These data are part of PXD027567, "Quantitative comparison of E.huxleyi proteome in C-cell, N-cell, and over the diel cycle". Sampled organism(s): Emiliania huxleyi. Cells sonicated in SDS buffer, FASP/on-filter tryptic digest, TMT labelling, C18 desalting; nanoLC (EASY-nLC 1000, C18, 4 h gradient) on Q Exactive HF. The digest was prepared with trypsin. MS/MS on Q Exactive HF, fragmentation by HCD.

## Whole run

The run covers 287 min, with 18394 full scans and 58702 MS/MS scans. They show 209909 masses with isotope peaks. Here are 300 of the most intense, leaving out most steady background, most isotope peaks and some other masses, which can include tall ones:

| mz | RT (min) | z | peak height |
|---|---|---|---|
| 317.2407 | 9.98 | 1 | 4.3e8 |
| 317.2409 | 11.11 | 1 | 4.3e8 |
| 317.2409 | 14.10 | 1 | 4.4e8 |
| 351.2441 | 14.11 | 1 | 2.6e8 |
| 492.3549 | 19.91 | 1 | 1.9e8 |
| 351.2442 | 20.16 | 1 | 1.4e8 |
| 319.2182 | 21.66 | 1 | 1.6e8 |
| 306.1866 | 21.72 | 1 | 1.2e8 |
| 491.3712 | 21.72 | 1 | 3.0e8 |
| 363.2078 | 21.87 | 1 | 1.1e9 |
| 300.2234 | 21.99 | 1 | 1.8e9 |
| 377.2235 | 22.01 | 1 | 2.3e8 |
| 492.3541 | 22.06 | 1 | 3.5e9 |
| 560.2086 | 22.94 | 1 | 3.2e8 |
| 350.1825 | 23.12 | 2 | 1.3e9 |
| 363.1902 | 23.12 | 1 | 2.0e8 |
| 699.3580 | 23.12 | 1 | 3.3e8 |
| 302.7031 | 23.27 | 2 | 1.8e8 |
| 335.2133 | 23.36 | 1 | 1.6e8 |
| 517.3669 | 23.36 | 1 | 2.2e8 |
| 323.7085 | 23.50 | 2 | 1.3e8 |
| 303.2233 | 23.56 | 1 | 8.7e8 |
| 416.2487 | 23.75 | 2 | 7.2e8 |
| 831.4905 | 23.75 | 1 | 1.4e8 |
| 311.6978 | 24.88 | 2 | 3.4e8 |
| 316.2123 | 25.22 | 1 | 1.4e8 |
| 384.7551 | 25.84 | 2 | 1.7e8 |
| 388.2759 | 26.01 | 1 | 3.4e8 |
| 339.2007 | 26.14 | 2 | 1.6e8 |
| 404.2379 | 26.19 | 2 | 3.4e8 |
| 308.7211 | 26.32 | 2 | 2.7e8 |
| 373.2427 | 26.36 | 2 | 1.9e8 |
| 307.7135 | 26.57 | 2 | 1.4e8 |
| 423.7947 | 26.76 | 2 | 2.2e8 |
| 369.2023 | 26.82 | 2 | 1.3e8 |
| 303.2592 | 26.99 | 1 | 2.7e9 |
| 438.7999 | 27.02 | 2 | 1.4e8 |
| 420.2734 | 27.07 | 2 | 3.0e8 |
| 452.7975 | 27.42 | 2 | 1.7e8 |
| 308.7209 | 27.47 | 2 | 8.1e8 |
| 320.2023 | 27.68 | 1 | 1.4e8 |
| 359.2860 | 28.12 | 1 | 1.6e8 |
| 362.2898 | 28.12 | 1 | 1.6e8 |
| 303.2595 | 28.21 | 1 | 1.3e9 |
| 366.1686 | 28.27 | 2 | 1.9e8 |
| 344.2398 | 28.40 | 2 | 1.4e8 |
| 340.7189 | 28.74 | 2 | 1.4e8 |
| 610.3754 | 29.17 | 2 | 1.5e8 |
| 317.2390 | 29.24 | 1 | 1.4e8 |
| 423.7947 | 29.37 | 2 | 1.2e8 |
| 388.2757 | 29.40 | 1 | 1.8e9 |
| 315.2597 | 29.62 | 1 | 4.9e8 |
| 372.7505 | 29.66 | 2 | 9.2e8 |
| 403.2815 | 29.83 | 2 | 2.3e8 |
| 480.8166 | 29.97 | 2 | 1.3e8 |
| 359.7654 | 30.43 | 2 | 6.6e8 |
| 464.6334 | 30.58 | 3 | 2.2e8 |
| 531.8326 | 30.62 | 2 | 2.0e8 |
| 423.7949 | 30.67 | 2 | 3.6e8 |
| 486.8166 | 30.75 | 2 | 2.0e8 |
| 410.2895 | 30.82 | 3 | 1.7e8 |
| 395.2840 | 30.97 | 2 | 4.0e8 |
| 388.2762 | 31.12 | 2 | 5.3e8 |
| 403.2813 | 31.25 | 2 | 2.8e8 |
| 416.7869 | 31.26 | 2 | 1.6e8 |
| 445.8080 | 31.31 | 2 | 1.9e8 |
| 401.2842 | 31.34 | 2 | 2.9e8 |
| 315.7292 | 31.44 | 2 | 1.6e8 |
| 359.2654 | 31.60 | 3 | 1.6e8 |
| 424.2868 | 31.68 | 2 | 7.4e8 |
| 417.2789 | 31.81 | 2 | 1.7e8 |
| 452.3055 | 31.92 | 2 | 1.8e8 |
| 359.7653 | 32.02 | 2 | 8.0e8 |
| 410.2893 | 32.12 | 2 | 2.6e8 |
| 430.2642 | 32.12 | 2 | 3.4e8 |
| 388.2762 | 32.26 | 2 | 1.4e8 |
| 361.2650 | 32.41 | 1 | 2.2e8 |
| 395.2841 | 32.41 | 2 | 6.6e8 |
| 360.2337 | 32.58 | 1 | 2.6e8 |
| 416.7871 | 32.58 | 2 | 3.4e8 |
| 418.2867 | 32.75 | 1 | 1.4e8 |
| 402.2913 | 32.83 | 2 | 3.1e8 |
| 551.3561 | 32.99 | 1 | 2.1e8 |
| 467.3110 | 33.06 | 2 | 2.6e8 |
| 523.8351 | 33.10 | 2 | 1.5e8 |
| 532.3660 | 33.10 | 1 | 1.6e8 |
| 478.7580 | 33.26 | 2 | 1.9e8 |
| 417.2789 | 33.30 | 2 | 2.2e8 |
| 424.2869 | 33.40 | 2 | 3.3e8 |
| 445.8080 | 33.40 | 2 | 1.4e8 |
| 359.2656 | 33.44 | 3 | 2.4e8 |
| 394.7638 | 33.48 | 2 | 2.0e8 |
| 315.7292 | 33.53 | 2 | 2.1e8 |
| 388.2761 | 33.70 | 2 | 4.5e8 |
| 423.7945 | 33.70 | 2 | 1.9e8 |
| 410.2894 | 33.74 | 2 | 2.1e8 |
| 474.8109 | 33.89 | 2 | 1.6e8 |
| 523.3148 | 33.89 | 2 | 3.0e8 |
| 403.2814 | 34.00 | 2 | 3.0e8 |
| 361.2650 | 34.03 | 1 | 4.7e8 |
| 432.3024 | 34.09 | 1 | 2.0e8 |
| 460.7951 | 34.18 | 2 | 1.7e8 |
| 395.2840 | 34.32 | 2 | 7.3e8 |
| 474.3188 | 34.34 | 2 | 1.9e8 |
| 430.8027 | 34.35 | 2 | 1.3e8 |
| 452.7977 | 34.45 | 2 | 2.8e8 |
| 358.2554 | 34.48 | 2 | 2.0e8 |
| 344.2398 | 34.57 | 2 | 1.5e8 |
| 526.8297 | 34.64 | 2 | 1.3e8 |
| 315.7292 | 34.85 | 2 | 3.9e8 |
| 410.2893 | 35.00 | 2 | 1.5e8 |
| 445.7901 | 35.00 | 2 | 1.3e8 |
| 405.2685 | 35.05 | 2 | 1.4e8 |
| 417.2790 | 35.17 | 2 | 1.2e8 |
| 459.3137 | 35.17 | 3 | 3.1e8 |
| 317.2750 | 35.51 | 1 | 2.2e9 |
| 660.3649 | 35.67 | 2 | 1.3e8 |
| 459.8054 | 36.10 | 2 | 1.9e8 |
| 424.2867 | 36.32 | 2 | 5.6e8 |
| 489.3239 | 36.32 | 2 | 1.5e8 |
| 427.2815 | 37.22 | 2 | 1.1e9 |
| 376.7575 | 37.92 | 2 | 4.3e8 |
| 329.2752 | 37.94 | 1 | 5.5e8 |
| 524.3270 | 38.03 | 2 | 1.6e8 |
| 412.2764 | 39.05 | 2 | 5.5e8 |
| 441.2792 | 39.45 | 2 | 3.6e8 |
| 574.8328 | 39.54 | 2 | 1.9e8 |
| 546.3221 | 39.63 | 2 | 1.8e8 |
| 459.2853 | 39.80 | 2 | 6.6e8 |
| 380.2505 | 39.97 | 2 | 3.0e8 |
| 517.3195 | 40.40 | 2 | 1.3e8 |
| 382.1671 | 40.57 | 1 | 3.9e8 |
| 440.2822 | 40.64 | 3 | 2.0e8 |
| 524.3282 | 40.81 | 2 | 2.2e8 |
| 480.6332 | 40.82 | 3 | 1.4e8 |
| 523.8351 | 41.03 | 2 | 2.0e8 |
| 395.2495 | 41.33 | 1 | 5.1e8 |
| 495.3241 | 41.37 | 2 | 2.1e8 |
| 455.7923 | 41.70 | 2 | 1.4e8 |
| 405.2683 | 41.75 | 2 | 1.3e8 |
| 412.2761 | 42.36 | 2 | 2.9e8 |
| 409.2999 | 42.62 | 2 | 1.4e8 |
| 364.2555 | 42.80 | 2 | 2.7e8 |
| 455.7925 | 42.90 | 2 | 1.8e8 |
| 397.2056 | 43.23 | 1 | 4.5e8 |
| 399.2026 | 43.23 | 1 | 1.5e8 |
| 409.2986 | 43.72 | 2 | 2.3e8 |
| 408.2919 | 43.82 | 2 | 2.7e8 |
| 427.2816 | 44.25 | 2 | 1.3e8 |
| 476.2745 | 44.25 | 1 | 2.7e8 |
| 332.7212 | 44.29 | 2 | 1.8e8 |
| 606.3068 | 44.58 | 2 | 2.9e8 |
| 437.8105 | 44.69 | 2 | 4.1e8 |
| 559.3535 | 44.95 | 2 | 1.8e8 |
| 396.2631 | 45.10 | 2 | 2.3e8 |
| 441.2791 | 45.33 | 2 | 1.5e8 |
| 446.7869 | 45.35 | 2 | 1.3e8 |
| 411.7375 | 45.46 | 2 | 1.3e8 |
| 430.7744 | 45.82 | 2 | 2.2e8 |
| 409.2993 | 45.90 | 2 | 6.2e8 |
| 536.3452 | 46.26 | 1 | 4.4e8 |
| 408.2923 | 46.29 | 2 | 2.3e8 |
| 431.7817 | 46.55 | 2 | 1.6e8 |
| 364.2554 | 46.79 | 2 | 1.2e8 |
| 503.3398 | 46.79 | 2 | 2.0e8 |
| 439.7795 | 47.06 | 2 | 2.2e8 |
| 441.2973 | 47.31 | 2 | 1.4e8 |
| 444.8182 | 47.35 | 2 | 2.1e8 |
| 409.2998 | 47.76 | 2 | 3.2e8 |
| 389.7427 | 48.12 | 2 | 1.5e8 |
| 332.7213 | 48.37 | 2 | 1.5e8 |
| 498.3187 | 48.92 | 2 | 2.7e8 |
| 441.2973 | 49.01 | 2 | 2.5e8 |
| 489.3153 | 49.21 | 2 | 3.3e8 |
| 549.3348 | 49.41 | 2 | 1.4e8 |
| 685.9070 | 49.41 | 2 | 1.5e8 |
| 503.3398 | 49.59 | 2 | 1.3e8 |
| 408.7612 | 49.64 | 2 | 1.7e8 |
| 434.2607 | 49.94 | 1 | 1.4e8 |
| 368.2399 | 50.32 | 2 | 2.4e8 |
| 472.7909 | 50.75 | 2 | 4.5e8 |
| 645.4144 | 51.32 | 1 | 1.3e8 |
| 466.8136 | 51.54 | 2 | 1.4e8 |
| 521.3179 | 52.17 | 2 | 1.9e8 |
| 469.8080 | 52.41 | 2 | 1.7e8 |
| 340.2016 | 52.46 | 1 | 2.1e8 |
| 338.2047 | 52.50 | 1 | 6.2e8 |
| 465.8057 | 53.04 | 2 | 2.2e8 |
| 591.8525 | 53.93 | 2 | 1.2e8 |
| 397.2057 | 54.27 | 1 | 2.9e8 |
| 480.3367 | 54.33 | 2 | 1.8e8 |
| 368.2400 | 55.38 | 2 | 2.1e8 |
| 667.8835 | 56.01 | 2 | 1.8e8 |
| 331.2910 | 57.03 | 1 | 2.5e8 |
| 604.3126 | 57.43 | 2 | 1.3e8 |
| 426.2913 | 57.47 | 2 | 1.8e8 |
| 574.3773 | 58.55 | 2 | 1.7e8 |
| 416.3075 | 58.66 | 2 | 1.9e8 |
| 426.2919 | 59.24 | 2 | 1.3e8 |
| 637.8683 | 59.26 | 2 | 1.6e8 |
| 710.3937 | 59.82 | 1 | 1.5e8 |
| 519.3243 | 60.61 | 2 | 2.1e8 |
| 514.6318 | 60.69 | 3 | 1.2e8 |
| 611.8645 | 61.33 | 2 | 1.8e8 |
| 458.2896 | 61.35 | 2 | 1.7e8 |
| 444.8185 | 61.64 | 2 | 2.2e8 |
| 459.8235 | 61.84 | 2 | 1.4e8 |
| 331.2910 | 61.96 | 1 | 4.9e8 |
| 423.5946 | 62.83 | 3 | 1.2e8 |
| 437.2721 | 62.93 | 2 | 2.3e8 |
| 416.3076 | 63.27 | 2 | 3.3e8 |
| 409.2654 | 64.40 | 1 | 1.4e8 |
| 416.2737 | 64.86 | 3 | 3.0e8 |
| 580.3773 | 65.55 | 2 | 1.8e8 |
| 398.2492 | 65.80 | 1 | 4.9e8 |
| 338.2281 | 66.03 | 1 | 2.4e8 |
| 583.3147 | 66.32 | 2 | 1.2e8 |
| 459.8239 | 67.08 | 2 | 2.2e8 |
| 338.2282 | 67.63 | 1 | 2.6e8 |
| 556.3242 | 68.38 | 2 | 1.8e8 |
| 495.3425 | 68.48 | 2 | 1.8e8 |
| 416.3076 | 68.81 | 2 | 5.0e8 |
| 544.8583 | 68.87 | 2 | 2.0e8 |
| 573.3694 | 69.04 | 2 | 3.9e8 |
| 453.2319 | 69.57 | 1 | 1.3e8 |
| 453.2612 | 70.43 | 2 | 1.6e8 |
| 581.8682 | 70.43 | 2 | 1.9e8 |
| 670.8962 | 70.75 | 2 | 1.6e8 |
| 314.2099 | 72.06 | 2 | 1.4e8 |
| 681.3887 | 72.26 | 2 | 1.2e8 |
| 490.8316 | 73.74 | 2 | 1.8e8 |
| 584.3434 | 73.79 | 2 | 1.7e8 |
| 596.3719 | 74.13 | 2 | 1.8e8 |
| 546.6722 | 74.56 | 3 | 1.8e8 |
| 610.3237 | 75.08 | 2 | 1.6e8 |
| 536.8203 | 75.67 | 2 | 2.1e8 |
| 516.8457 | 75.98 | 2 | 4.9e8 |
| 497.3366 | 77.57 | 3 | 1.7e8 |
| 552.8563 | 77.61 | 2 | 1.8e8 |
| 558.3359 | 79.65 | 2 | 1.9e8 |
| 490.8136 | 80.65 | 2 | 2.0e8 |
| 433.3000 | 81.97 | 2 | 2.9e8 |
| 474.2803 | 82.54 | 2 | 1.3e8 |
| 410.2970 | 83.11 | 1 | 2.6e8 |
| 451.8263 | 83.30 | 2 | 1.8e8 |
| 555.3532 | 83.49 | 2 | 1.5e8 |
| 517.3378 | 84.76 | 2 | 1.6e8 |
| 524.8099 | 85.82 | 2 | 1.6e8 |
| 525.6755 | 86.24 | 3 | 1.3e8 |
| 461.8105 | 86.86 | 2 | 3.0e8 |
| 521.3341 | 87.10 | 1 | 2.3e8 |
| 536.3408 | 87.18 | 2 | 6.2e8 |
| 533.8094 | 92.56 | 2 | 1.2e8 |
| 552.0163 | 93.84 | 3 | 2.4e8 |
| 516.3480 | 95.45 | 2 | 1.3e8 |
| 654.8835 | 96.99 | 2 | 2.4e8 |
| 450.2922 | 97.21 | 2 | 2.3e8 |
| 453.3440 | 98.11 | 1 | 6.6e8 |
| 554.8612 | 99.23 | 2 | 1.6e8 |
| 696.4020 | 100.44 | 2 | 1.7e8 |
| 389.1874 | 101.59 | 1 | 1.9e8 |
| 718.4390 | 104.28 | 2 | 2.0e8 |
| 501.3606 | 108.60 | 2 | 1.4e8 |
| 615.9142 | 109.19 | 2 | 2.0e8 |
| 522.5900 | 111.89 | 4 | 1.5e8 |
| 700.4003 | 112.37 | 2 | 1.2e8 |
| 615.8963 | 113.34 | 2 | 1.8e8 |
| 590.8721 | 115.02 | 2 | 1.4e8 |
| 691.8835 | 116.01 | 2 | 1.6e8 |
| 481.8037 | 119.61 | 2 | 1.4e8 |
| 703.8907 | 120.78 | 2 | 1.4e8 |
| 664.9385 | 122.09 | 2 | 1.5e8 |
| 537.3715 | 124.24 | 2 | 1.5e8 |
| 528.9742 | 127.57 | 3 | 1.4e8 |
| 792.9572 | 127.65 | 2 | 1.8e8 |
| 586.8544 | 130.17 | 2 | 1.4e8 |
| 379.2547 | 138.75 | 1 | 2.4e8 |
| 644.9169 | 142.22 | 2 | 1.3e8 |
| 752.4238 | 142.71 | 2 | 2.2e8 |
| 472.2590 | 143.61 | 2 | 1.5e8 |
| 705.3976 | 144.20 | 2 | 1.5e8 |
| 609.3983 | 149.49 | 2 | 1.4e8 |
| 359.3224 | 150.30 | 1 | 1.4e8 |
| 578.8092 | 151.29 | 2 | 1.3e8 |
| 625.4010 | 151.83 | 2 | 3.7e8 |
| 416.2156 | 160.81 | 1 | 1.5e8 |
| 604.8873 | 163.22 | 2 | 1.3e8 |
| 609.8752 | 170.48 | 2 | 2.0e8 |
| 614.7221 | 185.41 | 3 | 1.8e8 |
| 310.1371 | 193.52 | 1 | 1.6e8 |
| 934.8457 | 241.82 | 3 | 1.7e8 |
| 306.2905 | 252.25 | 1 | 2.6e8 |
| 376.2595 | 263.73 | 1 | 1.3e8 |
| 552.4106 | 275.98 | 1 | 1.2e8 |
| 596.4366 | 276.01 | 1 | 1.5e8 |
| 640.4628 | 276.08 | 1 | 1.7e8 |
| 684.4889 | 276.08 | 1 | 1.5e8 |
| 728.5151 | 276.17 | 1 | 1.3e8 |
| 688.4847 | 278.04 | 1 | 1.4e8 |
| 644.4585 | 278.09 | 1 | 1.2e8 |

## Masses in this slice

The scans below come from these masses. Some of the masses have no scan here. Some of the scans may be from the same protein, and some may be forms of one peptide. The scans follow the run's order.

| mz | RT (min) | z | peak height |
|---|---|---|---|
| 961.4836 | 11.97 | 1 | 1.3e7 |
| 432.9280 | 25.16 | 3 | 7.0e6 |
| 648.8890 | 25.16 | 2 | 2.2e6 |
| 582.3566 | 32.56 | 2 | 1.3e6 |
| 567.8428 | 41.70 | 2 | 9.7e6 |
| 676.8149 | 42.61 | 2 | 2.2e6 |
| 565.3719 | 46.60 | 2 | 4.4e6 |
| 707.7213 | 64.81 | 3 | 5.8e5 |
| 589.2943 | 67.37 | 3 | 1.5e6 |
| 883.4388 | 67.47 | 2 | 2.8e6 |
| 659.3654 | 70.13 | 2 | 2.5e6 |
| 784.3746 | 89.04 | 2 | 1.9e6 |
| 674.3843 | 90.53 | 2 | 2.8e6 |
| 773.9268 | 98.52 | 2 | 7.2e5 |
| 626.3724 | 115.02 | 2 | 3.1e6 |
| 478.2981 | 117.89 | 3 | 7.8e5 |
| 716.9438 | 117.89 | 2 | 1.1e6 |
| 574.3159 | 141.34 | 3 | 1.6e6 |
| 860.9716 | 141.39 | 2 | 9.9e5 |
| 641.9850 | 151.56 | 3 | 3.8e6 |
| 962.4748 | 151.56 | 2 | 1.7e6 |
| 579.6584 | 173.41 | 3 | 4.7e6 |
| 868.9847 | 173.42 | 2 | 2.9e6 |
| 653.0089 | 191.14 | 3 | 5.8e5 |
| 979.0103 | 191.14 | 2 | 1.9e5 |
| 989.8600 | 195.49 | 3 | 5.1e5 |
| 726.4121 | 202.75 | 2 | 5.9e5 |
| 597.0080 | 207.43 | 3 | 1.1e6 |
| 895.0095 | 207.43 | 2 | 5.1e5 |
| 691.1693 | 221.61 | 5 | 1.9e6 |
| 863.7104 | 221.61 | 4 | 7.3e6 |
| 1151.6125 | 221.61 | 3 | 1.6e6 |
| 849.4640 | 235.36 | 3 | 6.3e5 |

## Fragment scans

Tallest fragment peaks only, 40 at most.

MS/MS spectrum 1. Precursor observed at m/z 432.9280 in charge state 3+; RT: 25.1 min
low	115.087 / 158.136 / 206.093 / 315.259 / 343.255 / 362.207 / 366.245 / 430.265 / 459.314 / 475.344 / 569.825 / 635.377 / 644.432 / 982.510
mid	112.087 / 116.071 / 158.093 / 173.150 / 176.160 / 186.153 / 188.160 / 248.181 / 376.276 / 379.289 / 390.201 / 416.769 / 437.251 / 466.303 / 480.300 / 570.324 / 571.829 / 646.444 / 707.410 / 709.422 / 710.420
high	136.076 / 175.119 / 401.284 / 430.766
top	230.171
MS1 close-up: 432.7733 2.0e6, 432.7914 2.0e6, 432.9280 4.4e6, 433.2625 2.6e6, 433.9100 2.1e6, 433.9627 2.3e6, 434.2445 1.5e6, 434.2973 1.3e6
Potential peptides:
#1 [TMT6plex]-SK[TMT6plex]GEVYR 95%
Peak assignments: 175.119: y1, 437.251: y3, 366.245: b3²⁺, 430.766: b4²⁺, 480.300: b5²⁺, 158.093: y1-NH3, 112.087: R-NH3 immonium, 136.076: Y immonium, 230.171: tag ion

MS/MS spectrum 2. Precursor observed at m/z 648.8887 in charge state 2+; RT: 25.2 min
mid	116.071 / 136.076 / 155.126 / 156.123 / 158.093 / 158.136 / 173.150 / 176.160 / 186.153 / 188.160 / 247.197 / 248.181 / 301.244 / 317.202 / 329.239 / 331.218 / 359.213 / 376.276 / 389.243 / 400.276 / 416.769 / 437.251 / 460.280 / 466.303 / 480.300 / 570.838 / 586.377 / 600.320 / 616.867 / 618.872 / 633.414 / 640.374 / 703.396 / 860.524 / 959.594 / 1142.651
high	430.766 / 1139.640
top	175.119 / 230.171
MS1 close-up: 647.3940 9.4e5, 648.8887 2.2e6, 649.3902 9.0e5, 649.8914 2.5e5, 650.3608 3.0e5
Same neutral mass as scan 1, at another charge and at about the same time. Recurring here: scan 1's b4²⁺, b5²⁺, y1 and y3.
Potential peptides:
#1 [TMT6plex]-SK[TMT6plex]GEVYR 85%
#2 none of these 15%
Peak assignments: 175.119: y1, 437.251: y3, 317.202: b1, 860.524: b4, 430.766: b4²⁺, 959.594: b5, 480.300: b5²⁺, 158.093: y1-NH3, 640.374: parent-NH3²⁺, 136.076: Y immonium, 230.171: tag ion

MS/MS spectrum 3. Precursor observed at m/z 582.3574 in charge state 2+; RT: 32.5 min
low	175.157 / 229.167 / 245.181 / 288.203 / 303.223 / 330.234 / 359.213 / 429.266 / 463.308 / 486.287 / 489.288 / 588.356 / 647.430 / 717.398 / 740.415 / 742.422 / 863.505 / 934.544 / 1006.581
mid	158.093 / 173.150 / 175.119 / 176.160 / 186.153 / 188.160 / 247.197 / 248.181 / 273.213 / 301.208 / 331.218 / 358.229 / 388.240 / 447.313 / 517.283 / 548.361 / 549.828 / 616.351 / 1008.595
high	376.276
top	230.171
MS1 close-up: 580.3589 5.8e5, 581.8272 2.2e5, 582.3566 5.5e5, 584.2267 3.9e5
Potential peptides:
#1 [TMT6plex]-ASEVTAK[TMT6plex] 99%
Peak assignments: 376.276: y1, 447.313: y2, 548.361: y3, 647.430: y4, 863.505: y6, 301.208: b1, 388.240: b2, 517.283: b3, 616.351: b4, 717.398: b5, 273.213: a1, 489.288: a3, 588.356: a4, 230.171: tag ion

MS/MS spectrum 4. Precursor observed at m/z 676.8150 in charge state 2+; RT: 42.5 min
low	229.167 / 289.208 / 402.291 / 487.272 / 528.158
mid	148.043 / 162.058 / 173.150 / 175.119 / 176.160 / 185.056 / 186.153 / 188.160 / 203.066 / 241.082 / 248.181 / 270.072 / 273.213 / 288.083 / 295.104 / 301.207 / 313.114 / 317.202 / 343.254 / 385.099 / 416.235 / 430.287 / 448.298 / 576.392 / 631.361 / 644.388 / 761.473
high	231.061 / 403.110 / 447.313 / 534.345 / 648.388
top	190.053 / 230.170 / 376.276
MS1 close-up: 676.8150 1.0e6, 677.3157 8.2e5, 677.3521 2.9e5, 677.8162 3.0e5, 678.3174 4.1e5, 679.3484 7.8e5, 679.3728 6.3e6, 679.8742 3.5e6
Potential peptides:
#1 [Acetyl]-M[Oxidation]DDGDINSAK[TMT6plex] 99%
Peak assignments: 376.276: y1, 447.313: y2, 534.345: y3, 648.388: y4, 761.473: y5, 190.053: b1, 430.287: y2-NH3, 631.361: y4-NH3, 241.082: b2-CH4SO, 528.158: b5-CH4SO, 162.058: a1, 203.066: int DD-CO, 231.061: int DD, 288.083: int DDG, 403.110: int DDGD, 230.170: tag ion

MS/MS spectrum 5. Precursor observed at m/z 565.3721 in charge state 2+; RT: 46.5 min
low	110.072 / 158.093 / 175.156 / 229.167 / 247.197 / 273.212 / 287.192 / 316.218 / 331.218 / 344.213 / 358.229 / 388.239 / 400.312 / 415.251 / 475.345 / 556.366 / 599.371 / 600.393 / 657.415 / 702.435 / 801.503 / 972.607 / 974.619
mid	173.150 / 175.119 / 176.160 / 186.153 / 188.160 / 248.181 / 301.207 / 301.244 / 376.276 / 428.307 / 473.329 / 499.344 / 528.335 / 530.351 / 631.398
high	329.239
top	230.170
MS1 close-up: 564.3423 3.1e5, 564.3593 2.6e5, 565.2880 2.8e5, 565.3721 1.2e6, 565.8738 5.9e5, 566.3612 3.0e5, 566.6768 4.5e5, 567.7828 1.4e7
Potential peptides:
#1 [TMT6plex]-VVATGPK[TMT6plex] 99%
Peak assignments: 376.276: y1, 473.329: y2, 530.351: y3, 631.398: y4, 702.435: y5, 801.503: y6, 329.239: b1, 428.307: b2, 499.344: b3, 600.393: b4, 657.415: b5, 301.244: a1, 400.312: a2, 556.366: parent-H2O²⁺, 230.170: tag ion

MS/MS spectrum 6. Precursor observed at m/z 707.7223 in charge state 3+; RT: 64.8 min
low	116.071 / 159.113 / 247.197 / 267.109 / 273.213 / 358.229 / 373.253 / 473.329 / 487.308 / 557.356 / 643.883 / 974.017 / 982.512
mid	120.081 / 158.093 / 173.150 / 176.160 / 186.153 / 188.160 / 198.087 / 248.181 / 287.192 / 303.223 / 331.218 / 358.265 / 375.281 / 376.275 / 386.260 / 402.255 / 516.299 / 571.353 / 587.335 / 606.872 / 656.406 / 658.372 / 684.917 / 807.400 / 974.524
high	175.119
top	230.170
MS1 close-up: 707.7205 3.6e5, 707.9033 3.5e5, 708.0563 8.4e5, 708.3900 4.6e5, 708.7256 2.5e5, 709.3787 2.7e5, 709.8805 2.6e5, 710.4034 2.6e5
Potential peptides:
#1 [TMT6plex]-TAGGAAAGGNK[TMT6plex]PSSVFDR 90%
Peak assignments: 175.119: y1, 807.400: y7, 331.218: b1, 402.255: b2, 516.299: b4, 587.335: b5, 658.372: b6, 974.017: b17²⁺, 158.093: y1-NH3, 303.223: a1, 120.081: F immonium, 230.170: tag ion, 974.524: b17²⁺ iso1

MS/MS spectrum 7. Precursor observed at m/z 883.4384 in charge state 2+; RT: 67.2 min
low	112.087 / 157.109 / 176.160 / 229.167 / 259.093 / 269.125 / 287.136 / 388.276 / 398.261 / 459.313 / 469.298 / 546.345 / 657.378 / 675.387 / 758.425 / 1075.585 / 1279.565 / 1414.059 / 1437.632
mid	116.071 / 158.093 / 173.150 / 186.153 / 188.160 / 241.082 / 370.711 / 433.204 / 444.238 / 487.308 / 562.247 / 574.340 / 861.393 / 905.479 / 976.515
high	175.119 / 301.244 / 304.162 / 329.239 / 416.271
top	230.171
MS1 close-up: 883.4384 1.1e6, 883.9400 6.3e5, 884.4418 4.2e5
Potential peptides:
#1 [TMT6plex]-VSASTTEAVEEEER 99%
Peak assignments: 175.119: y1, 304.162: y2, 433.204: y3, 562.247: y4, 861.393: y7, 1279.565: y11, 1437.632: y13, 329.239: b1, 416.271: b2, 487.308: b3, 574.340: b4, 675.387: b5, 905.479: b7, 976.515: b8, 1075.585: b9, 157.109: y1-H2O, 158.093: y1-NH3, 287.136: y2-NH3, 398.261: b2-H2O, 469.298: b3-H2O, 657.378: b5-H2O, 758.425: b6-H2O, 301.244: a1, 388.276: a2, 459.313: a3, 546.345: a4, 241.082: int EE-H2O, 259.093: int EE, 112.087: R-NH3 immonium, 230.171: tag ion

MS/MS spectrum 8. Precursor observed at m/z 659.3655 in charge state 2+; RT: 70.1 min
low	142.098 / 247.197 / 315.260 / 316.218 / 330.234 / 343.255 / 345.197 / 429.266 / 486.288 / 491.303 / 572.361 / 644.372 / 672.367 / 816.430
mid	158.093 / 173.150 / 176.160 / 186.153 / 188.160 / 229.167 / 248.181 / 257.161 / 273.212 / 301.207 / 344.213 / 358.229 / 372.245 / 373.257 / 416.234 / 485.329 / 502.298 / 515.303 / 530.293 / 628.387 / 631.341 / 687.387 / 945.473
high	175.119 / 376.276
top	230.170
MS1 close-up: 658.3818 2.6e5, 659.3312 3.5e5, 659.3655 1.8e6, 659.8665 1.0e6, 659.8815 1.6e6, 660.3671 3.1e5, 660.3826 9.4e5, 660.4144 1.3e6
Potential peptides:
#1 [TMT6plex]-AALSDEEVVR 99%
Peak assignments: 175.119: y1, 373.257: y3, 502.298: y4, 631.341: y5, 301.207: b1, 372.245: b2, 485.329: b3, 572.361: b4, 687.387: b5, 816.430: b6, 945.473: b7, 158.093: y1-NH3, 257.161: y2-NH3, 273.212: a1, 230.170: tag ion

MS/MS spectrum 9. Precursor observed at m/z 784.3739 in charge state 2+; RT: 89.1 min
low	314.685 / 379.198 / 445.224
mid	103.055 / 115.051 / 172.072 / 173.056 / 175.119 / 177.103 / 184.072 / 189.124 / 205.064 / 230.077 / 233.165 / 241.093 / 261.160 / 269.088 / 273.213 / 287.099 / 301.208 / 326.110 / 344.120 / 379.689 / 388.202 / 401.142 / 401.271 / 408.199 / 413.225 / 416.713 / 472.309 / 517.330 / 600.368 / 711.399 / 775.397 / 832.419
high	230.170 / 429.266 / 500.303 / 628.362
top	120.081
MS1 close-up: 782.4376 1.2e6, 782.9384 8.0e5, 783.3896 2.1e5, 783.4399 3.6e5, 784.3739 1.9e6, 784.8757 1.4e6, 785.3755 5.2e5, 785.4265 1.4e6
Potential peptides:
#1 [TMT6plex]-AQAQM[Oxidation]GGGGDGGFLG 99%
Peak assignments: 189.124: y2, 301.208: b1, 429.266: b2, 500.303: b3, 628.362: b4, 775.397: b5, 832.419: b6, 711.399: b5-CH4SO, 273.213: a1, 401.271: a2, 472.309: a3, 600.368: a4, 115.051: int GG, 172.072: int GGG, 173.056: int GD, 205.064: int M[Oxidation]G, 230.077: int GGD, 233.165: int FL-CO, 261.160: int FL, 287.099: int GGGD, 120.081: F immonium, 230.170: tag ion

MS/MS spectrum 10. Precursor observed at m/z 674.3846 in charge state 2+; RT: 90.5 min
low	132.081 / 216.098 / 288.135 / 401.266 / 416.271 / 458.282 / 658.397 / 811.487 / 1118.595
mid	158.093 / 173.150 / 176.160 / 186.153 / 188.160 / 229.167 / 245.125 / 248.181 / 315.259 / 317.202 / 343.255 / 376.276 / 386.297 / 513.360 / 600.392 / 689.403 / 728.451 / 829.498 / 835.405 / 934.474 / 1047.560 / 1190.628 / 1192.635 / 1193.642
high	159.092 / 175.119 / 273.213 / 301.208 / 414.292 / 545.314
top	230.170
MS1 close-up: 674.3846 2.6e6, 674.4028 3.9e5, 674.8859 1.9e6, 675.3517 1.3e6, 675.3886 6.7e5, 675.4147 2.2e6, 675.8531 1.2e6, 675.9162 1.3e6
Potential peptides:
#1 [TMT6plex]-AIVSQTWASR 99%
Peak assignments: 175.119: y1, 835.405: y7, 934.474: y8, 1047.560: y9, 301.208: b1, 414.292: b2, 513.360: b3, 600.392: b4, 728.451: b5, 829.498: b6, 158.093: y1-NH3, 245.125: y2-NH3, 811.487: b6-H2O, 273.213: a1, 386.297: a2, 216.098: int SQ, 288.135: int TW, 159.092: W immonium, 230.170: tag ion

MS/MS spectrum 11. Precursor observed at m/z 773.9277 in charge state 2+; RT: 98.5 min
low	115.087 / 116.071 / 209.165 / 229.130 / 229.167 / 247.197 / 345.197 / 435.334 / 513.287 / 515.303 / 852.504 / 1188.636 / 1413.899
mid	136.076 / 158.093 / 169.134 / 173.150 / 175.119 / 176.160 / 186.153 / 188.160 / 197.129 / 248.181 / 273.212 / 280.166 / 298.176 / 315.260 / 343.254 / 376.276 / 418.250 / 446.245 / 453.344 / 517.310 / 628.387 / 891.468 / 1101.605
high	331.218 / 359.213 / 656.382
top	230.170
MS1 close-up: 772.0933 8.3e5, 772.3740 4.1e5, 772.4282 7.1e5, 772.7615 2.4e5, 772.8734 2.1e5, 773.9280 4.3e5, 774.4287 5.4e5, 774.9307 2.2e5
Potential peptides:
#1 [TMT6plex]-ESPLPVTYAGGAR 90%
Peak assignments: 175.119: y1, 891.468: y9, 1101.605: y11, 1188.636: y12, 359.213: b1, 446.245: b2, 656.382: b4, 852.504: b6, 158.093: y1-NH3, 229.130: y2-NH3, 331.218: a1, 418.250: a2, 515.303: a3, 628.387: a4, 169.134: int PV-CO, 197.129: int PV, 280.166: int SPL-H2O, 298.176: int SPL, 136.076: Y immonium, 230.170: tag ion

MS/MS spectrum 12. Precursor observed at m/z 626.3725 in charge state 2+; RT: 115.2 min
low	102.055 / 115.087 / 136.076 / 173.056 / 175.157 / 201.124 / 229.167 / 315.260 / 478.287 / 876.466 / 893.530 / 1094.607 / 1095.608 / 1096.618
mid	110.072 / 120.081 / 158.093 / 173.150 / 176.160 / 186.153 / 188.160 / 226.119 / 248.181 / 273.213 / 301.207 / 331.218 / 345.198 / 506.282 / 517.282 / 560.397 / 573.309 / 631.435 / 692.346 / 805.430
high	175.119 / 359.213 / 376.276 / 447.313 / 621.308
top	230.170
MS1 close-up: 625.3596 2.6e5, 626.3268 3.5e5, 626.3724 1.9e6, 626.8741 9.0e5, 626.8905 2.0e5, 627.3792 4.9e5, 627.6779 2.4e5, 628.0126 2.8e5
Potential peptides:
#1 [TMT6plex]-EFDALAK[TMT6plex] 99%
Peak assignments: 376.276: y1, 447.313: y2, 560.397: y3, 631.435: y4, 893.530: y6, 359.213: b1, 506.282: b2, 621.308: b3, 692.346: b4, 805.430: b5, 876.466: b6, 331.218: a1, 478.287: a2, 102.055: E immonium, 120.081: F immonium, 230.170: tag ion

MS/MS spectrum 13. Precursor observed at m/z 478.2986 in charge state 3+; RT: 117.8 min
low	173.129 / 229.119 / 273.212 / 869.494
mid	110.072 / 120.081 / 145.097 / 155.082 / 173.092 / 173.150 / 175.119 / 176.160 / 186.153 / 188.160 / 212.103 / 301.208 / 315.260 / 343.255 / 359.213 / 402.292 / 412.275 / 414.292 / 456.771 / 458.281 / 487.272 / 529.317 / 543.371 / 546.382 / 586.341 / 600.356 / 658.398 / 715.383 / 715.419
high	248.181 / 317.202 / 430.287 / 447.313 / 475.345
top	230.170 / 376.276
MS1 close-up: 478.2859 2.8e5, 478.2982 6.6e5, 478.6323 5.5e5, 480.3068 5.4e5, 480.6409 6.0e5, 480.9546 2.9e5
Potential peptides:
#1 [TMT6plex]-SIIDGATAVK[TMT6plex] 99%
Peak assignments: 376.276: y1, 475.345: y2, 546.382: y3, 317.202: b1, 430.287: b2, 543.371: b3, 658.398: b4, 715.419: b5, 412.275: b2-H2O, 869.494: b7-H2O, 402.292: a2, 145.097: int AT-CO, 155.082: int AT-H2O, 173.092: int AT, 229.119: int ID, 230.170: tag ion

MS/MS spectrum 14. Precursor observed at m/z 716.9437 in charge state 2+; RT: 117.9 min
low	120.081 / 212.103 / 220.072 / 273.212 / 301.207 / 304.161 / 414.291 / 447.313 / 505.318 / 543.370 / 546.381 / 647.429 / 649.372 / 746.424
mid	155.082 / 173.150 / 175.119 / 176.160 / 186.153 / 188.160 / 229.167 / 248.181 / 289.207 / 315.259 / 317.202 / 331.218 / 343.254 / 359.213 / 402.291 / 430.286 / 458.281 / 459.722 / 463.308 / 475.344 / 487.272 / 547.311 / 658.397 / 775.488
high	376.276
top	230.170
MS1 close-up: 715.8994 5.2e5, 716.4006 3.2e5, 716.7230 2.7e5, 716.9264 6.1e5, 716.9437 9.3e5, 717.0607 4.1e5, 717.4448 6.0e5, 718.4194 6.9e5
The same neutral mass as scan 13, in a different charge state and at about the same time. Shared peaks include scan 13's b1, b2, b3, b4, y1, y2 and y3.
Potential peptides:
#1 [TMT6plex]-SIIDGATAVK[TMT6plex] 99%
Peak assignments: 376.276: y1, 475.344: y2, 546.381: y3, 647.429: y4, 775.488: y6, 317.202: b1, 430.286: b2, 543.370: b3, 658.397: b4, 289.207: a1, 402.291: a2, 230.170: tag ion

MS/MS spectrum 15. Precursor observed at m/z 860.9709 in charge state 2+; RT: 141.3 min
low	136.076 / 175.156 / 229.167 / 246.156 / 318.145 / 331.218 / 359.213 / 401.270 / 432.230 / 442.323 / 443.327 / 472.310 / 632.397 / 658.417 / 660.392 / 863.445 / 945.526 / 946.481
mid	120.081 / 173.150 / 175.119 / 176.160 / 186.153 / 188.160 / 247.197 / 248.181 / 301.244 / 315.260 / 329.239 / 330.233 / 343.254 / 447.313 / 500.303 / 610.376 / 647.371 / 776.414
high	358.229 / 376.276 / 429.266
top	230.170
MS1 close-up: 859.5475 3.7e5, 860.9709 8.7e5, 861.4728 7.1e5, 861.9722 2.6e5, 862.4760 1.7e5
Potential peptides:
#1 [TMT6plex]-QAAFESTFYAK[TMT6plex] 99%
Peak assignments: 376.276: y1, 447.313: y2, 610.376: y3, 945.526: y6, 358.229: b1, 429.266: b2, 500.303: b3, 647.371: b4, 776.414: b5, 863.445: b6, 946.481: b7-H2O, 330.233: a1, 401.270: a2, 472.310: a3, 120.081: F immonium, 136.076: Y immonium, 230.170: tag ion

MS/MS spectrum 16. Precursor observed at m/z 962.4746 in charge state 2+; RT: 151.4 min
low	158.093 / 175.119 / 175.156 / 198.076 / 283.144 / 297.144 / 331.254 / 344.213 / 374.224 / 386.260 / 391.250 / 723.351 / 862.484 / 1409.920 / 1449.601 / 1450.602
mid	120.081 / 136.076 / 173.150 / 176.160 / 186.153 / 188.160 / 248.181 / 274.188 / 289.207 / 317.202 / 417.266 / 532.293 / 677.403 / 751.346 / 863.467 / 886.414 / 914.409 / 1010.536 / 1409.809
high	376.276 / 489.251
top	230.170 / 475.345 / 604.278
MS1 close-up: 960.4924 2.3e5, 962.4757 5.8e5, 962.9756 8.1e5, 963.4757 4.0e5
Potential peptides:
#1 [TMT6plex]-SGDDFYFGESDVK[TMT6plex] 99%
Peak assignments: 376.276: y1, 475.345: y2, 677.403: y4, 863.467: y6, 1010.536: y7, 317.202: b1, 374.224: b2, 489.251: b3, 604.278: b4, 751.346: b5, 914.409: b6, 1449.601: b11, 289.207: a1, 723.351: a5, 886.414: a6, 120.081: F immonium, 136.076: Y immonium, 230.170: tag ion

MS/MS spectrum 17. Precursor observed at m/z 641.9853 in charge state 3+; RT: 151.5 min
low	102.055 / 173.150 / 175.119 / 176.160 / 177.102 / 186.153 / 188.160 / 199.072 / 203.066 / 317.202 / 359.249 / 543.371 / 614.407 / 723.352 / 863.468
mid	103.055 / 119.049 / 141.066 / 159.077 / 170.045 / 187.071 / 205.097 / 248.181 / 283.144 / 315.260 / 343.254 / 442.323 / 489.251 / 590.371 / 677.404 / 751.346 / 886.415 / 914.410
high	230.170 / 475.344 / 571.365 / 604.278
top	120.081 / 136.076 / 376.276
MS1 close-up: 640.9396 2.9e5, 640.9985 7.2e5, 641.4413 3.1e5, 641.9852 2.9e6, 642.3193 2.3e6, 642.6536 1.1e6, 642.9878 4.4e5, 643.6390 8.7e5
Same neutral mass as scan 16, at another charge and at about the same time. Shared peaks include that scan's b3, b4, b5, b6, y1, y2, y4 and y6.
Potential peptides:
#1 [TMT6plex]-SGDDFYFGESDVK[TMT6plex] 99%
Peak assignments: 376.276: y1, 475.344: y2, 590.371: y3, 677.404: y4, 863.468: y6, 317.202: b1, 489.251: b3, 604.278: b4, 751.346: b5, 914.410: b6, 359.249: y1-NH3, 723.352: a5, 886.415: a6, 159.077: int GE-CO, 177.102: int FG-CO, 187.071: int GE, 203.066: int SD, 205.097: int FG, 102.055: E immonium, 120.081: F immonium, 136.076: Y immonium, 230.170: tag ion

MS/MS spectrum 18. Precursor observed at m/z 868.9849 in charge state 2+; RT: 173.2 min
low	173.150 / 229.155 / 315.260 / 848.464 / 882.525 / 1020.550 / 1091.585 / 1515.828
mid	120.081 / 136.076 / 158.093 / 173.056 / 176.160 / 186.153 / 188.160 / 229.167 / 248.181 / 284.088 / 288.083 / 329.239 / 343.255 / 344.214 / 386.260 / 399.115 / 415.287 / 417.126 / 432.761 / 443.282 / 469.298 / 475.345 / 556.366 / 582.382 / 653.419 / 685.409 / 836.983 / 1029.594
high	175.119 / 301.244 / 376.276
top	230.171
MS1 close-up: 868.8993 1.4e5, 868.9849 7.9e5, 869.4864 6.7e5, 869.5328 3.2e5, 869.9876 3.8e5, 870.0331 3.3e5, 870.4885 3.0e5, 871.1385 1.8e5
Potential peptides:
#1 [TMT6plex]-VGM[Oxidation]LAATGFLVQER 90%
Peak assignments: 175.119: y1, 848.464: y7, 1020.550: y9, 1091.585: y10, 329.239: b1, 386.260: b2, 158.093: y1-NH3, 469.298: b3-CH4SO, 582.382: b4-CH4SO, 653.419: b5-CH4SO, 882.525: b8-CH4SO, 1029.594: b9-CH4SO, 301.244: a1, 836.983: parent-CH4SO²⁺, 120.081: F immonium, 230.171: tag ion

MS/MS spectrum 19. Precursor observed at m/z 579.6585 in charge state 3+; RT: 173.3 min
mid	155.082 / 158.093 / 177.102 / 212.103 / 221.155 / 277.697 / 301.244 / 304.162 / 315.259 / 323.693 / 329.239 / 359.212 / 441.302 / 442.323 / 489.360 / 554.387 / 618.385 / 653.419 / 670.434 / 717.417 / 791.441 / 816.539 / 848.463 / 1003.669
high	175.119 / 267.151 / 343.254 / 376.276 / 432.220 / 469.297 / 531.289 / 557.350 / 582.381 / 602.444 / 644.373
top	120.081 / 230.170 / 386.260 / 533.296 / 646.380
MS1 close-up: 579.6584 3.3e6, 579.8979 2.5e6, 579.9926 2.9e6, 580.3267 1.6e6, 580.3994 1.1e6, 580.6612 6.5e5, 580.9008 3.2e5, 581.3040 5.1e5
The same neutral mass as scan 18, in a different charge state and at about the same time. Shared peaks include scan 18's b1, b2, y1 and y7.
Potential peptides:
#1 [TMT6plex]-VGM[Oxidation]LAATGFLVQER 99%
Peak assignments: 175.119: y1, 304.162: y2, 432.220: y3, 531.289: y4, 644.373: y5, 791.441: y6, 848.463: y7, 329.239: b1, 386.260: b2, 533.296: b3, 646.380: b4, 717.417: b5, 158.093: y1-NH3, 469.297: b3-CH4SO, 582.381: b4-CH4SO, 653.419: b5-CH4SO, 301.244: a1, 618.385: a4, 120.081: F immonium, 230.170: tag ion

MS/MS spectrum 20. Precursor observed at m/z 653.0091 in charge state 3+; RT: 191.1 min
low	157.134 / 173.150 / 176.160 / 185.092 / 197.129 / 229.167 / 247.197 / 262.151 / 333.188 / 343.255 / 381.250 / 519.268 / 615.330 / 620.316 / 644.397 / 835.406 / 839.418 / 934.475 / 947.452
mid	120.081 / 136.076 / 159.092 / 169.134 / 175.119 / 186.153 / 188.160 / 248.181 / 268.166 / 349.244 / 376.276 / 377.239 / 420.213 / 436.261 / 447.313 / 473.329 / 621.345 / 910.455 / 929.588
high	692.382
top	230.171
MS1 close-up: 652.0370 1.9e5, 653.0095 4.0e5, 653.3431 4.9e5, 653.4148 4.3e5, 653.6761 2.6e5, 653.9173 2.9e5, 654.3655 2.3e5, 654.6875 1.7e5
Against scan 10, the neutral mass is about 609.25 Da heavier. Shared peaks include that scan's y1, y7 and y8. Moved by the same mass: scan 10's b1 to 910.455 (b6 here).
Potential peptides:
#1 [TMT6plex]-YLDAM[Oxidation]AIVSQTWASR 98%
Peak assignments: 175.119: y1, 262.151: y2, 333.188: y3, 519.268: y4, 620.316: y5, 835.406: y7, 934.475: y8, 621.345: b3, 692.382: b4, 839.418: b5, 910.455: b6, 136.076: Y immonium, 159.092: W immonium, 230.171: tag ion

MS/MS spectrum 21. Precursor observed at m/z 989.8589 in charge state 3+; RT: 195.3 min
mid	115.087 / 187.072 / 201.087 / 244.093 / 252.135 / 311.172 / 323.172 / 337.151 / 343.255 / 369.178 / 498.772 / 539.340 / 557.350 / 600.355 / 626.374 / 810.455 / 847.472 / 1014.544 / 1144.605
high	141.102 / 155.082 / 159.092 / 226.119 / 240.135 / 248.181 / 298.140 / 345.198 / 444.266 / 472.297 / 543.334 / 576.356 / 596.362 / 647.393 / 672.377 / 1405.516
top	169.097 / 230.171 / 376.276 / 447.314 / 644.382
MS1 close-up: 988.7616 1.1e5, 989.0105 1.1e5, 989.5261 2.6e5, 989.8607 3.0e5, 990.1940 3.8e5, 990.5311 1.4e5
Potential peptides:
#1 [TMT6plex]-LEATPSWLGEGPAAAAAPAEAEAEAK[TMT6plex] as its M+1 isotope 90%
Peak assignments: 376.276: y1, 447.314: y2, 576.356: y3, 647.393: y4, 847.472: y6, 1144.605: y9, 343.255: b1, 472.297: b2, 543.334: b3, 644.382: b4, 1014.544: b7, 626.374: b4-H2O, 810.455: b6-H2O, 226.119: int GPA, 240.135: int PAA, 244.093: int GEG, 298.140: int PAE, 311.172: int PAAA, 369.178: int APAE, 159.092: W immonium, 230.171: tag ion

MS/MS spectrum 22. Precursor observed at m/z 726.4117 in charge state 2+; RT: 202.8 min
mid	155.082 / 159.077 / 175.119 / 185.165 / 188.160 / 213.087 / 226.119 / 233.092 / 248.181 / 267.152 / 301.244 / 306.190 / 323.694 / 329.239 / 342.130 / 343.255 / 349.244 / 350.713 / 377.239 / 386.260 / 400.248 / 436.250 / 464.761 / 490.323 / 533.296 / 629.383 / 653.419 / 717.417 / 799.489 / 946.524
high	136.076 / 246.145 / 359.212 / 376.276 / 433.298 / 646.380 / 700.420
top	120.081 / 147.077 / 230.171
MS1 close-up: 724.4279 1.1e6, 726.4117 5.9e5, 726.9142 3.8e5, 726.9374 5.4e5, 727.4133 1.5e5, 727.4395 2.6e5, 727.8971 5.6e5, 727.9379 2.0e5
Compared with scan 19, this peptide measures about 285.14 Da lighter. The peaks in common include scan 19's b1, b2, b3, b4 and b5. Moved by the same mass: that scan's y3 to 147.077 (y1 here), y4 to 246.145 (y2 here).
Potential peptides:
#1 [TMT6plex]-VGM[Oxidation]LAATGFLVQ 99%
Peak assignments: 147.077: y1, 246.145: y2, 329.239: b1, 386.260: b2, 533.296: b3, 646.380: b4, 717.417: b5, 946.524: b8, 653.419: b5-CH4SO, 301.244: a1, 120.081: F immonium, 230.171: tag ion

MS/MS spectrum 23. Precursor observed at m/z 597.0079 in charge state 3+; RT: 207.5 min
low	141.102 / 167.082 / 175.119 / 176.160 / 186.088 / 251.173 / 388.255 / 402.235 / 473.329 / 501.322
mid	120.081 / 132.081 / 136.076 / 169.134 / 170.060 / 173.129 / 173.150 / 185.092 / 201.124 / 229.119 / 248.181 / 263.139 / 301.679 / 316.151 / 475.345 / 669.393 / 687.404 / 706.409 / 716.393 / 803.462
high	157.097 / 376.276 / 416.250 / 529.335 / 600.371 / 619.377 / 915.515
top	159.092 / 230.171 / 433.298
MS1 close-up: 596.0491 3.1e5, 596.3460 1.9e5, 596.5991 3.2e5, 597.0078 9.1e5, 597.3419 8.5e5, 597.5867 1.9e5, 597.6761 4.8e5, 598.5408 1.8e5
Potential peptides:
#1 [TMT6plex]-WLASLDAPSWGK[TMT6plex] 99%
Peak assignments: 376.276: y1, 433.298: y2, 619.377: y3, 706.409: y4, 803.462: y5, 402.235: y5²⁺, 416.250: b1, 529.335: b2, 600.371: b3, 687.404: b4, 915.515: b6, 301.679: y3-NH3²⁺, 669.393: b4-H2O, 388.255: a1, 157.097: int PS-CO, 167.082: int PS-H2O, 173.129: int SL-CO, 185.092: int PS, 201.124: int SL, 229.119: int LD, 316.151: int SLD, 159.092: W immonium, 230.171: tag ion

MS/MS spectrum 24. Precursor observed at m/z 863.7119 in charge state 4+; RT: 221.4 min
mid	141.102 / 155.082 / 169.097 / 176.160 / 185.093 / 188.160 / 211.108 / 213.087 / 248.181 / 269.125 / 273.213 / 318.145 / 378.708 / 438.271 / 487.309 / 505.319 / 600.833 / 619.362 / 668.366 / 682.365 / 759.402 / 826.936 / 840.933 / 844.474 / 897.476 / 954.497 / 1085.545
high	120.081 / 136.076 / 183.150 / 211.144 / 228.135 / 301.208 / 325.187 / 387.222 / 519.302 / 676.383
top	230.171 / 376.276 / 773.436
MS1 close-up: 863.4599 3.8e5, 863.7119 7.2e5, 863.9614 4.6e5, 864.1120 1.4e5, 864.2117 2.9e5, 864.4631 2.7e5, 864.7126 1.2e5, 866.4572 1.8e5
Potential peptides:
#1 [TMT6plex]-APSALRPDYYPGYLNFDPLNLAPGNEK[TMT6plex] as its M+1 isotope 99%
Peak assignments: 376.276: y1, 505.319: y2, 619.362: y3, 676.383: y4, 773.436: y5, 387.222: y5²⁺, 844.474: y6, 301.208: b1, 519.302: b8²⁺, 600.833: b9²⁺, 682.365: b10²⁺, 759.402: b12²⁺, 840.933: b13²⁺, 897.476: b14²⁺, 954.497: b15²⁺, 1085.545: b17²⁺, 487.309: y2-H2O, 378.708: y5-NH3²⁺, 273.213: a1, 141.102: int AP-CO, 155.082: int PG, 169.097: int AP, 183.150: int PL-CO, 185.093: int PS, 211.144: int PL, 213.087: int PD, 228.135: int LN, 269.125: int PGN, 318.145: int YPG, 325.187: int PLN, 438.271: int PLNL, 120.081: F immonium, 136.076: Y immonium, 230.171: tag ion

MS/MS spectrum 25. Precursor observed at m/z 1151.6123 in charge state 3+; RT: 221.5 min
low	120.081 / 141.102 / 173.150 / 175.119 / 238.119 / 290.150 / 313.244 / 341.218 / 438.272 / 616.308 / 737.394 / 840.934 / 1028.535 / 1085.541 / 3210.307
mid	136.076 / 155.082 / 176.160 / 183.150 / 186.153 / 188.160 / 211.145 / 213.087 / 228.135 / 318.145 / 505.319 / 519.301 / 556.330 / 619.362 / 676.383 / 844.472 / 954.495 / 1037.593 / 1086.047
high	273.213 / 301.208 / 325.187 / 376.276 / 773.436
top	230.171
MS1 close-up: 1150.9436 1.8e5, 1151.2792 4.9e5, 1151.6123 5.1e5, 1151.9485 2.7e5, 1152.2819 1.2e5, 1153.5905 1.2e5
Potential peptides:
#1 [TMT6plex]-APSALRPDYYPGYLNFDPLNLAPGNEK[TMT6plex] as its M+2 isotope 90%
Peak assignments: 376.276: y1, 505.319: y2, 619.362: y3, 676.383: y4, 773.436: y5, 844.472: y6, 301.208: b1, 556.330: b4, 1037.593: b8, 519.301: b8²⁺, 840.934: b13²⁺, 954.495: b15²⁺, 1085.541: b17²⁺, 273.213: a1, 155.082: int PG, 183.150: int PL-CO, 211.145: int PL, 213.087: int PD, 228.135: int LN, 318.145: int YPG, 325.187: int PLN, 341.218: int LNL, 438.272: int PLNL, 120.081: F immonium, 136.076: Y immonium, 230.171: tag ion, 1086.047: b17²⁺ iso1

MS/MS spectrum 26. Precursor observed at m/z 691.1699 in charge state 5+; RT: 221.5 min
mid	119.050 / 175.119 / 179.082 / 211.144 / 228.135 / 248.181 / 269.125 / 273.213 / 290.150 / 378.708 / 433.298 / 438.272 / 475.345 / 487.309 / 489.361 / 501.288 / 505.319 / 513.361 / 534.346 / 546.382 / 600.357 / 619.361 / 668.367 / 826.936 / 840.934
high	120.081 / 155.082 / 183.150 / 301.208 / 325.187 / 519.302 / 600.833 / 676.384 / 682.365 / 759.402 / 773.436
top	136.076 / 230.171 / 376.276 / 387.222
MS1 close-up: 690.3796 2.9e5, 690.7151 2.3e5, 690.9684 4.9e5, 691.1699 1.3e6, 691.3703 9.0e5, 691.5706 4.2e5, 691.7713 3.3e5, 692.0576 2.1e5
Potential peptides:
#1 [TMT6plex]-APSALRPDYYPGYLNFDPLNLAPGNEK[TMT6plex] as its M+1 isotope 90%
Peak assignments: 376.276: y1, 505.319: y2, 619.361: y3, 676.384: y4, 773.436: y5, 387.222: y5²⁺, 301.208: b1, 519.302: b8²⁺, 600.833: b9²⁺, 682.365: b10²⁺, 759.402: b12²⁺, 840.934: b13²⁺, 487.309: y2-H2O, 378.708: y5-NH3²⁺, 273.213: a1, 155.082: int PG, 183.150: int PL-CO, 211.144: int PL, 228.135: int LN, 269.125: int PGN, 325.187: int PLN, 438.272: int PLNL, 120.081: F immonium, 136.076: Y immonium, 230.171: tag ion

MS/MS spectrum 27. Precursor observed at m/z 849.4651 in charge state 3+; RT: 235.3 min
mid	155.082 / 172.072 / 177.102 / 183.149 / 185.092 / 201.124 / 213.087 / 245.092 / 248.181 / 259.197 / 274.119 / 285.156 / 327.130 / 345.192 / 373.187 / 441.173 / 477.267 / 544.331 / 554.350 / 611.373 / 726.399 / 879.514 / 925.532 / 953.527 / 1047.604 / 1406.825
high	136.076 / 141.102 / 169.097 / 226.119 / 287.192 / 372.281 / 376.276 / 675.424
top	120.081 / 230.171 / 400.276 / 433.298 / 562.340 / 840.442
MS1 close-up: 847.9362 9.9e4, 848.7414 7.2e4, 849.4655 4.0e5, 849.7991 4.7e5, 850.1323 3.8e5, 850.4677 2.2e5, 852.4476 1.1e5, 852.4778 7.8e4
Potential peptides:
#1 [TMT6plex]-GLPGGDNILGNFDPAGFLEGK[TMT6plex] 99%
Peak assignments: 376.276: y1, 433.298: y2, 562.340: y3, 675.424: y4, 879.514: y6, 1047.604: y8, 287.192: b1, 400.276: b2, 554.350: b4, 611.373: b5, 726.399: b6, 840.442: b7, 953.527: b8, 544.331: y3-H2O, 259.197: a1, 372.281: a2, 925.532: a8, 141.102: int PA-CO, 155.082: int PG, 169.097: int PA, 172.072: int GN, 185.092: int DP-CO, 213.087: int DP, 226.119: int PAG, 285.156: int LGN, 327.130: int PGGD, 373.187: int PAGF, 441.173: int PGGDN, 120.081: F immonium, 230.171: tag ion

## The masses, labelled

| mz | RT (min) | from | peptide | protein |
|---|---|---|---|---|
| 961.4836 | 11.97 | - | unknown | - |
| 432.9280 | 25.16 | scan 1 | [TMT6plex]-SK[TMT6plex]GEVYR | Lhcf43 |
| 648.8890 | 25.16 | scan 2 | [TMT6plex]-SK[TMT6plex]GEVYR | Lhcf43 |
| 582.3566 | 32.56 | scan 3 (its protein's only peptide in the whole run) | [TMT6plex]-ASEVTAK[TMT6plex] | Uncharacterized protein (A0A6V2V6V7) (rests on one peptide) |
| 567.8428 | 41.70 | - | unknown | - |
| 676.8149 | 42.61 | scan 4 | [Acetyl]-M[Oxidation]DDGDINSAK[TMT6plex] | Hydroxyisourate hydrolase (R1CX81) |
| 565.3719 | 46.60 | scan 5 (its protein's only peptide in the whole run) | [TMT6plex]-VVATGPK[TMT6plex] | NECAP PHear domain-containing protein (R1EZW5) (rests on one peptide) |
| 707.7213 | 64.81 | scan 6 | [TMT6plex]-TAGGAAAGGNK[TMT6plex]PSSVFDR | SHOCT domain-containing protein (A0A7S3RXI7) |
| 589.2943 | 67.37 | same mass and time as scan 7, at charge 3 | [TMT6plex]-VSASTTEAVEEEER | Rubredoxin-like domain-containing protein (A0A7S3RQJ1) |
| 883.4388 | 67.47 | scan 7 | [TMT6plex]-VSASTTEAVEEEER | Rubredoxin-like domain-containing protein (A0A7S3RQJ1) |
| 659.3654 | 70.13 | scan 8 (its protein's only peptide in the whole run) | [TMT6plex]-AALSDEEVVR | Uncharacterized protein (A0A7S3T5F8) (rests on one peptide) |
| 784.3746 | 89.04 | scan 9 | [TMT6plex]-AQAQM[Oxidation]GGGGDGGFLG | Hydroxyisourate hydrolase (R1CX81) |
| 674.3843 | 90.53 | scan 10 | [TMT6plex]-AIVSQTWASR | Hydroxyisourate hydrolase (R1CX81) |
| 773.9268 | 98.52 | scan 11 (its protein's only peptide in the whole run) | [TMT6plex]-ESPLPVTYAGGAR | 1-(5-phosphoribosyl)-5-[(5-phosphoribosylamino)methylideneamino]imidazole-4-carboxamideisomerase (R1E3G4) (rests on one peptide) |
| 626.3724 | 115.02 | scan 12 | [TMT6plex]-EFDALAK[TMT6plex] | Uncharacterized protein (R1EY61) |
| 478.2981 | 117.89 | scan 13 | [TMT6plex]-SIIDGATAVK[TMT6plex] | SHOCT domain-containing protein (A0A7S3RXI7) |
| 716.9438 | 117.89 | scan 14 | [TMT6plex]-SIIDGATAVK[TMT6plex] | SHOCT domain-containing protein (A0A7S3RXI7) |
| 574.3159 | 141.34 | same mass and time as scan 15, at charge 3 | [TMT6plex]-QAAFESTFYAK[TMT6plex] | Uncharacterized protein (R1EY61) |
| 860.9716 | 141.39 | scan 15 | [TMT6plex]-QAAFESTFYAK[TMT6plex] | Uncharacterized protein (R1EY61) |
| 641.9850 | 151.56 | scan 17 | [TMT6plex]-SGDDFYFGESDVK[TMT6plex] | Rubredoxin-like domain-containing protein (A0A7S3RQJ1) |
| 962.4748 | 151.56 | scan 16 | [TMT6plex]-SGDDFYFGESDVK[TMT6plex] | Rubredoxin-like domain-containing protein (A0A7S3RQJ1) |
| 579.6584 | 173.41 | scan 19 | [TMT6plex]-VGM[Oxidation]LAATGFLVQER | Lhcf43 |
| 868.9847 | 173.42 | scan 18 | [TMT6plex]-VGM[Oxidation]LAATGFLVQER | Lhcf43 |
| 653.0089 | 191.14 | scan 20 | [TMT6plex]-YLDAM[Oxidation]AIVSQTWASR | Hydroxyisourate hydrolase (R1CX81) |
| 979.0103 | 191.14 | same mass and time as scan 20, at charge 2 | [TMT6plex]-YLDAM[Oxidation]AIVSQTWASR | Hydroxyisourate hydrolase (R1CX81) |
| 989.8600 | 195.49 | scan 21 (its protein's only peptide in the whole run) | [TMT6plex]-LEATPSWLGEGPAAAAAPAEAEAEAK[TMT6plex] as its M+1 isotope | Uncharacterized protein (R1D853) (rests on one peptide) |
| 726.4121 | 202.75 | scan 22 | [TMT6plex]-VGM[Oxidation]LAATGFLVQ | Lhcf43 |
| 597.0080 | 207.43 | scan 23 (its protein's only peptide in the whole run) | [TMT6plex]-WLASLDAPSWGK[TMT6plex] | Uncharacterized protein (R1D853) (rests on one peptide) |
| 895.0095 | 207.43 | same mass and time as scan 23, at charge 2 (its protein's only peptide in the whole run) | [TMT6plex]-WLASLDAPSWGK[TMT6plex] | Uncharacterized protein (R1D853) (rests on one peptide) |
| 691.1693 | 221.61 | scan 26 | [TMT6plex]-APSALRPDYYPGYLNFDPLNLAPGNEK[TMT6plex] as its M+1 isotope | Lhcf43 |
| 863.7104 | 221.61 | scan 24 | [TMT6plex]-APSALRPDYYPGYLNFDPLNLAPGNEK[TMT6plex] as its M+1 isotope | Lhcf43 |
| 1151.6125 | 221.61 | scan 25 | [TMT6plex]-APSALRPDYYPGYLNFDPLNLAPGNEK[TMT6plex] as its M+2 isotope | Lhcf43 |
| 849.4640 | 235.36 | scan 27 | [TMT6plex]-GLPGGDNILGNFDPAGFLEGK[TMT6plex] | Lhcf43 |

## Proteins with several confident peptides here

- Scans 1, 2, 18, 19, 22, 24, 25, 26 and 27: 5 peptides of Light harvesting protein (Lhcf43, R1DG90). These scans cover residues 48-75, 86-99 and 152-178 of its 221 residues.
- Scans 4, 9, 10 and 20: 4 peptides of Hydroxyisourate hydrolase (EMIHUDRAFT_453369, R1CX81). These scans cover residues 183-192, 238-252 and 255-269 of its 269 residues.
- Scans 6, 13 and 14: 2 peptides of SHOCT domain-containing protein (EHUX00137_LOCUS9999, A0A7S3RXI7). These scans cover residues 32-41 and 47-64 of its 154 residues.
- Scans 7, 16 and 17: 2 peptides of Rubredoxin-like domain-containing protein (EHUX00137_LOCUS6087, A0A7S3RQJ1). These scans cover residues 40-66 of its 186 residues.
- Scans 12 and 15: 2 peptides of Uncharacterized protein (EMIHUDRAFT_435205, R1EY61). These scans cover residues 79-85 and 101-111 of its 113 residues.
- Scans 21 and 23: 2 peptides of Uncharacterized protein (EMIHUDRAFT_462847, R1D853). These scans cover residues 200-225 and 228-239 of its 585 residues.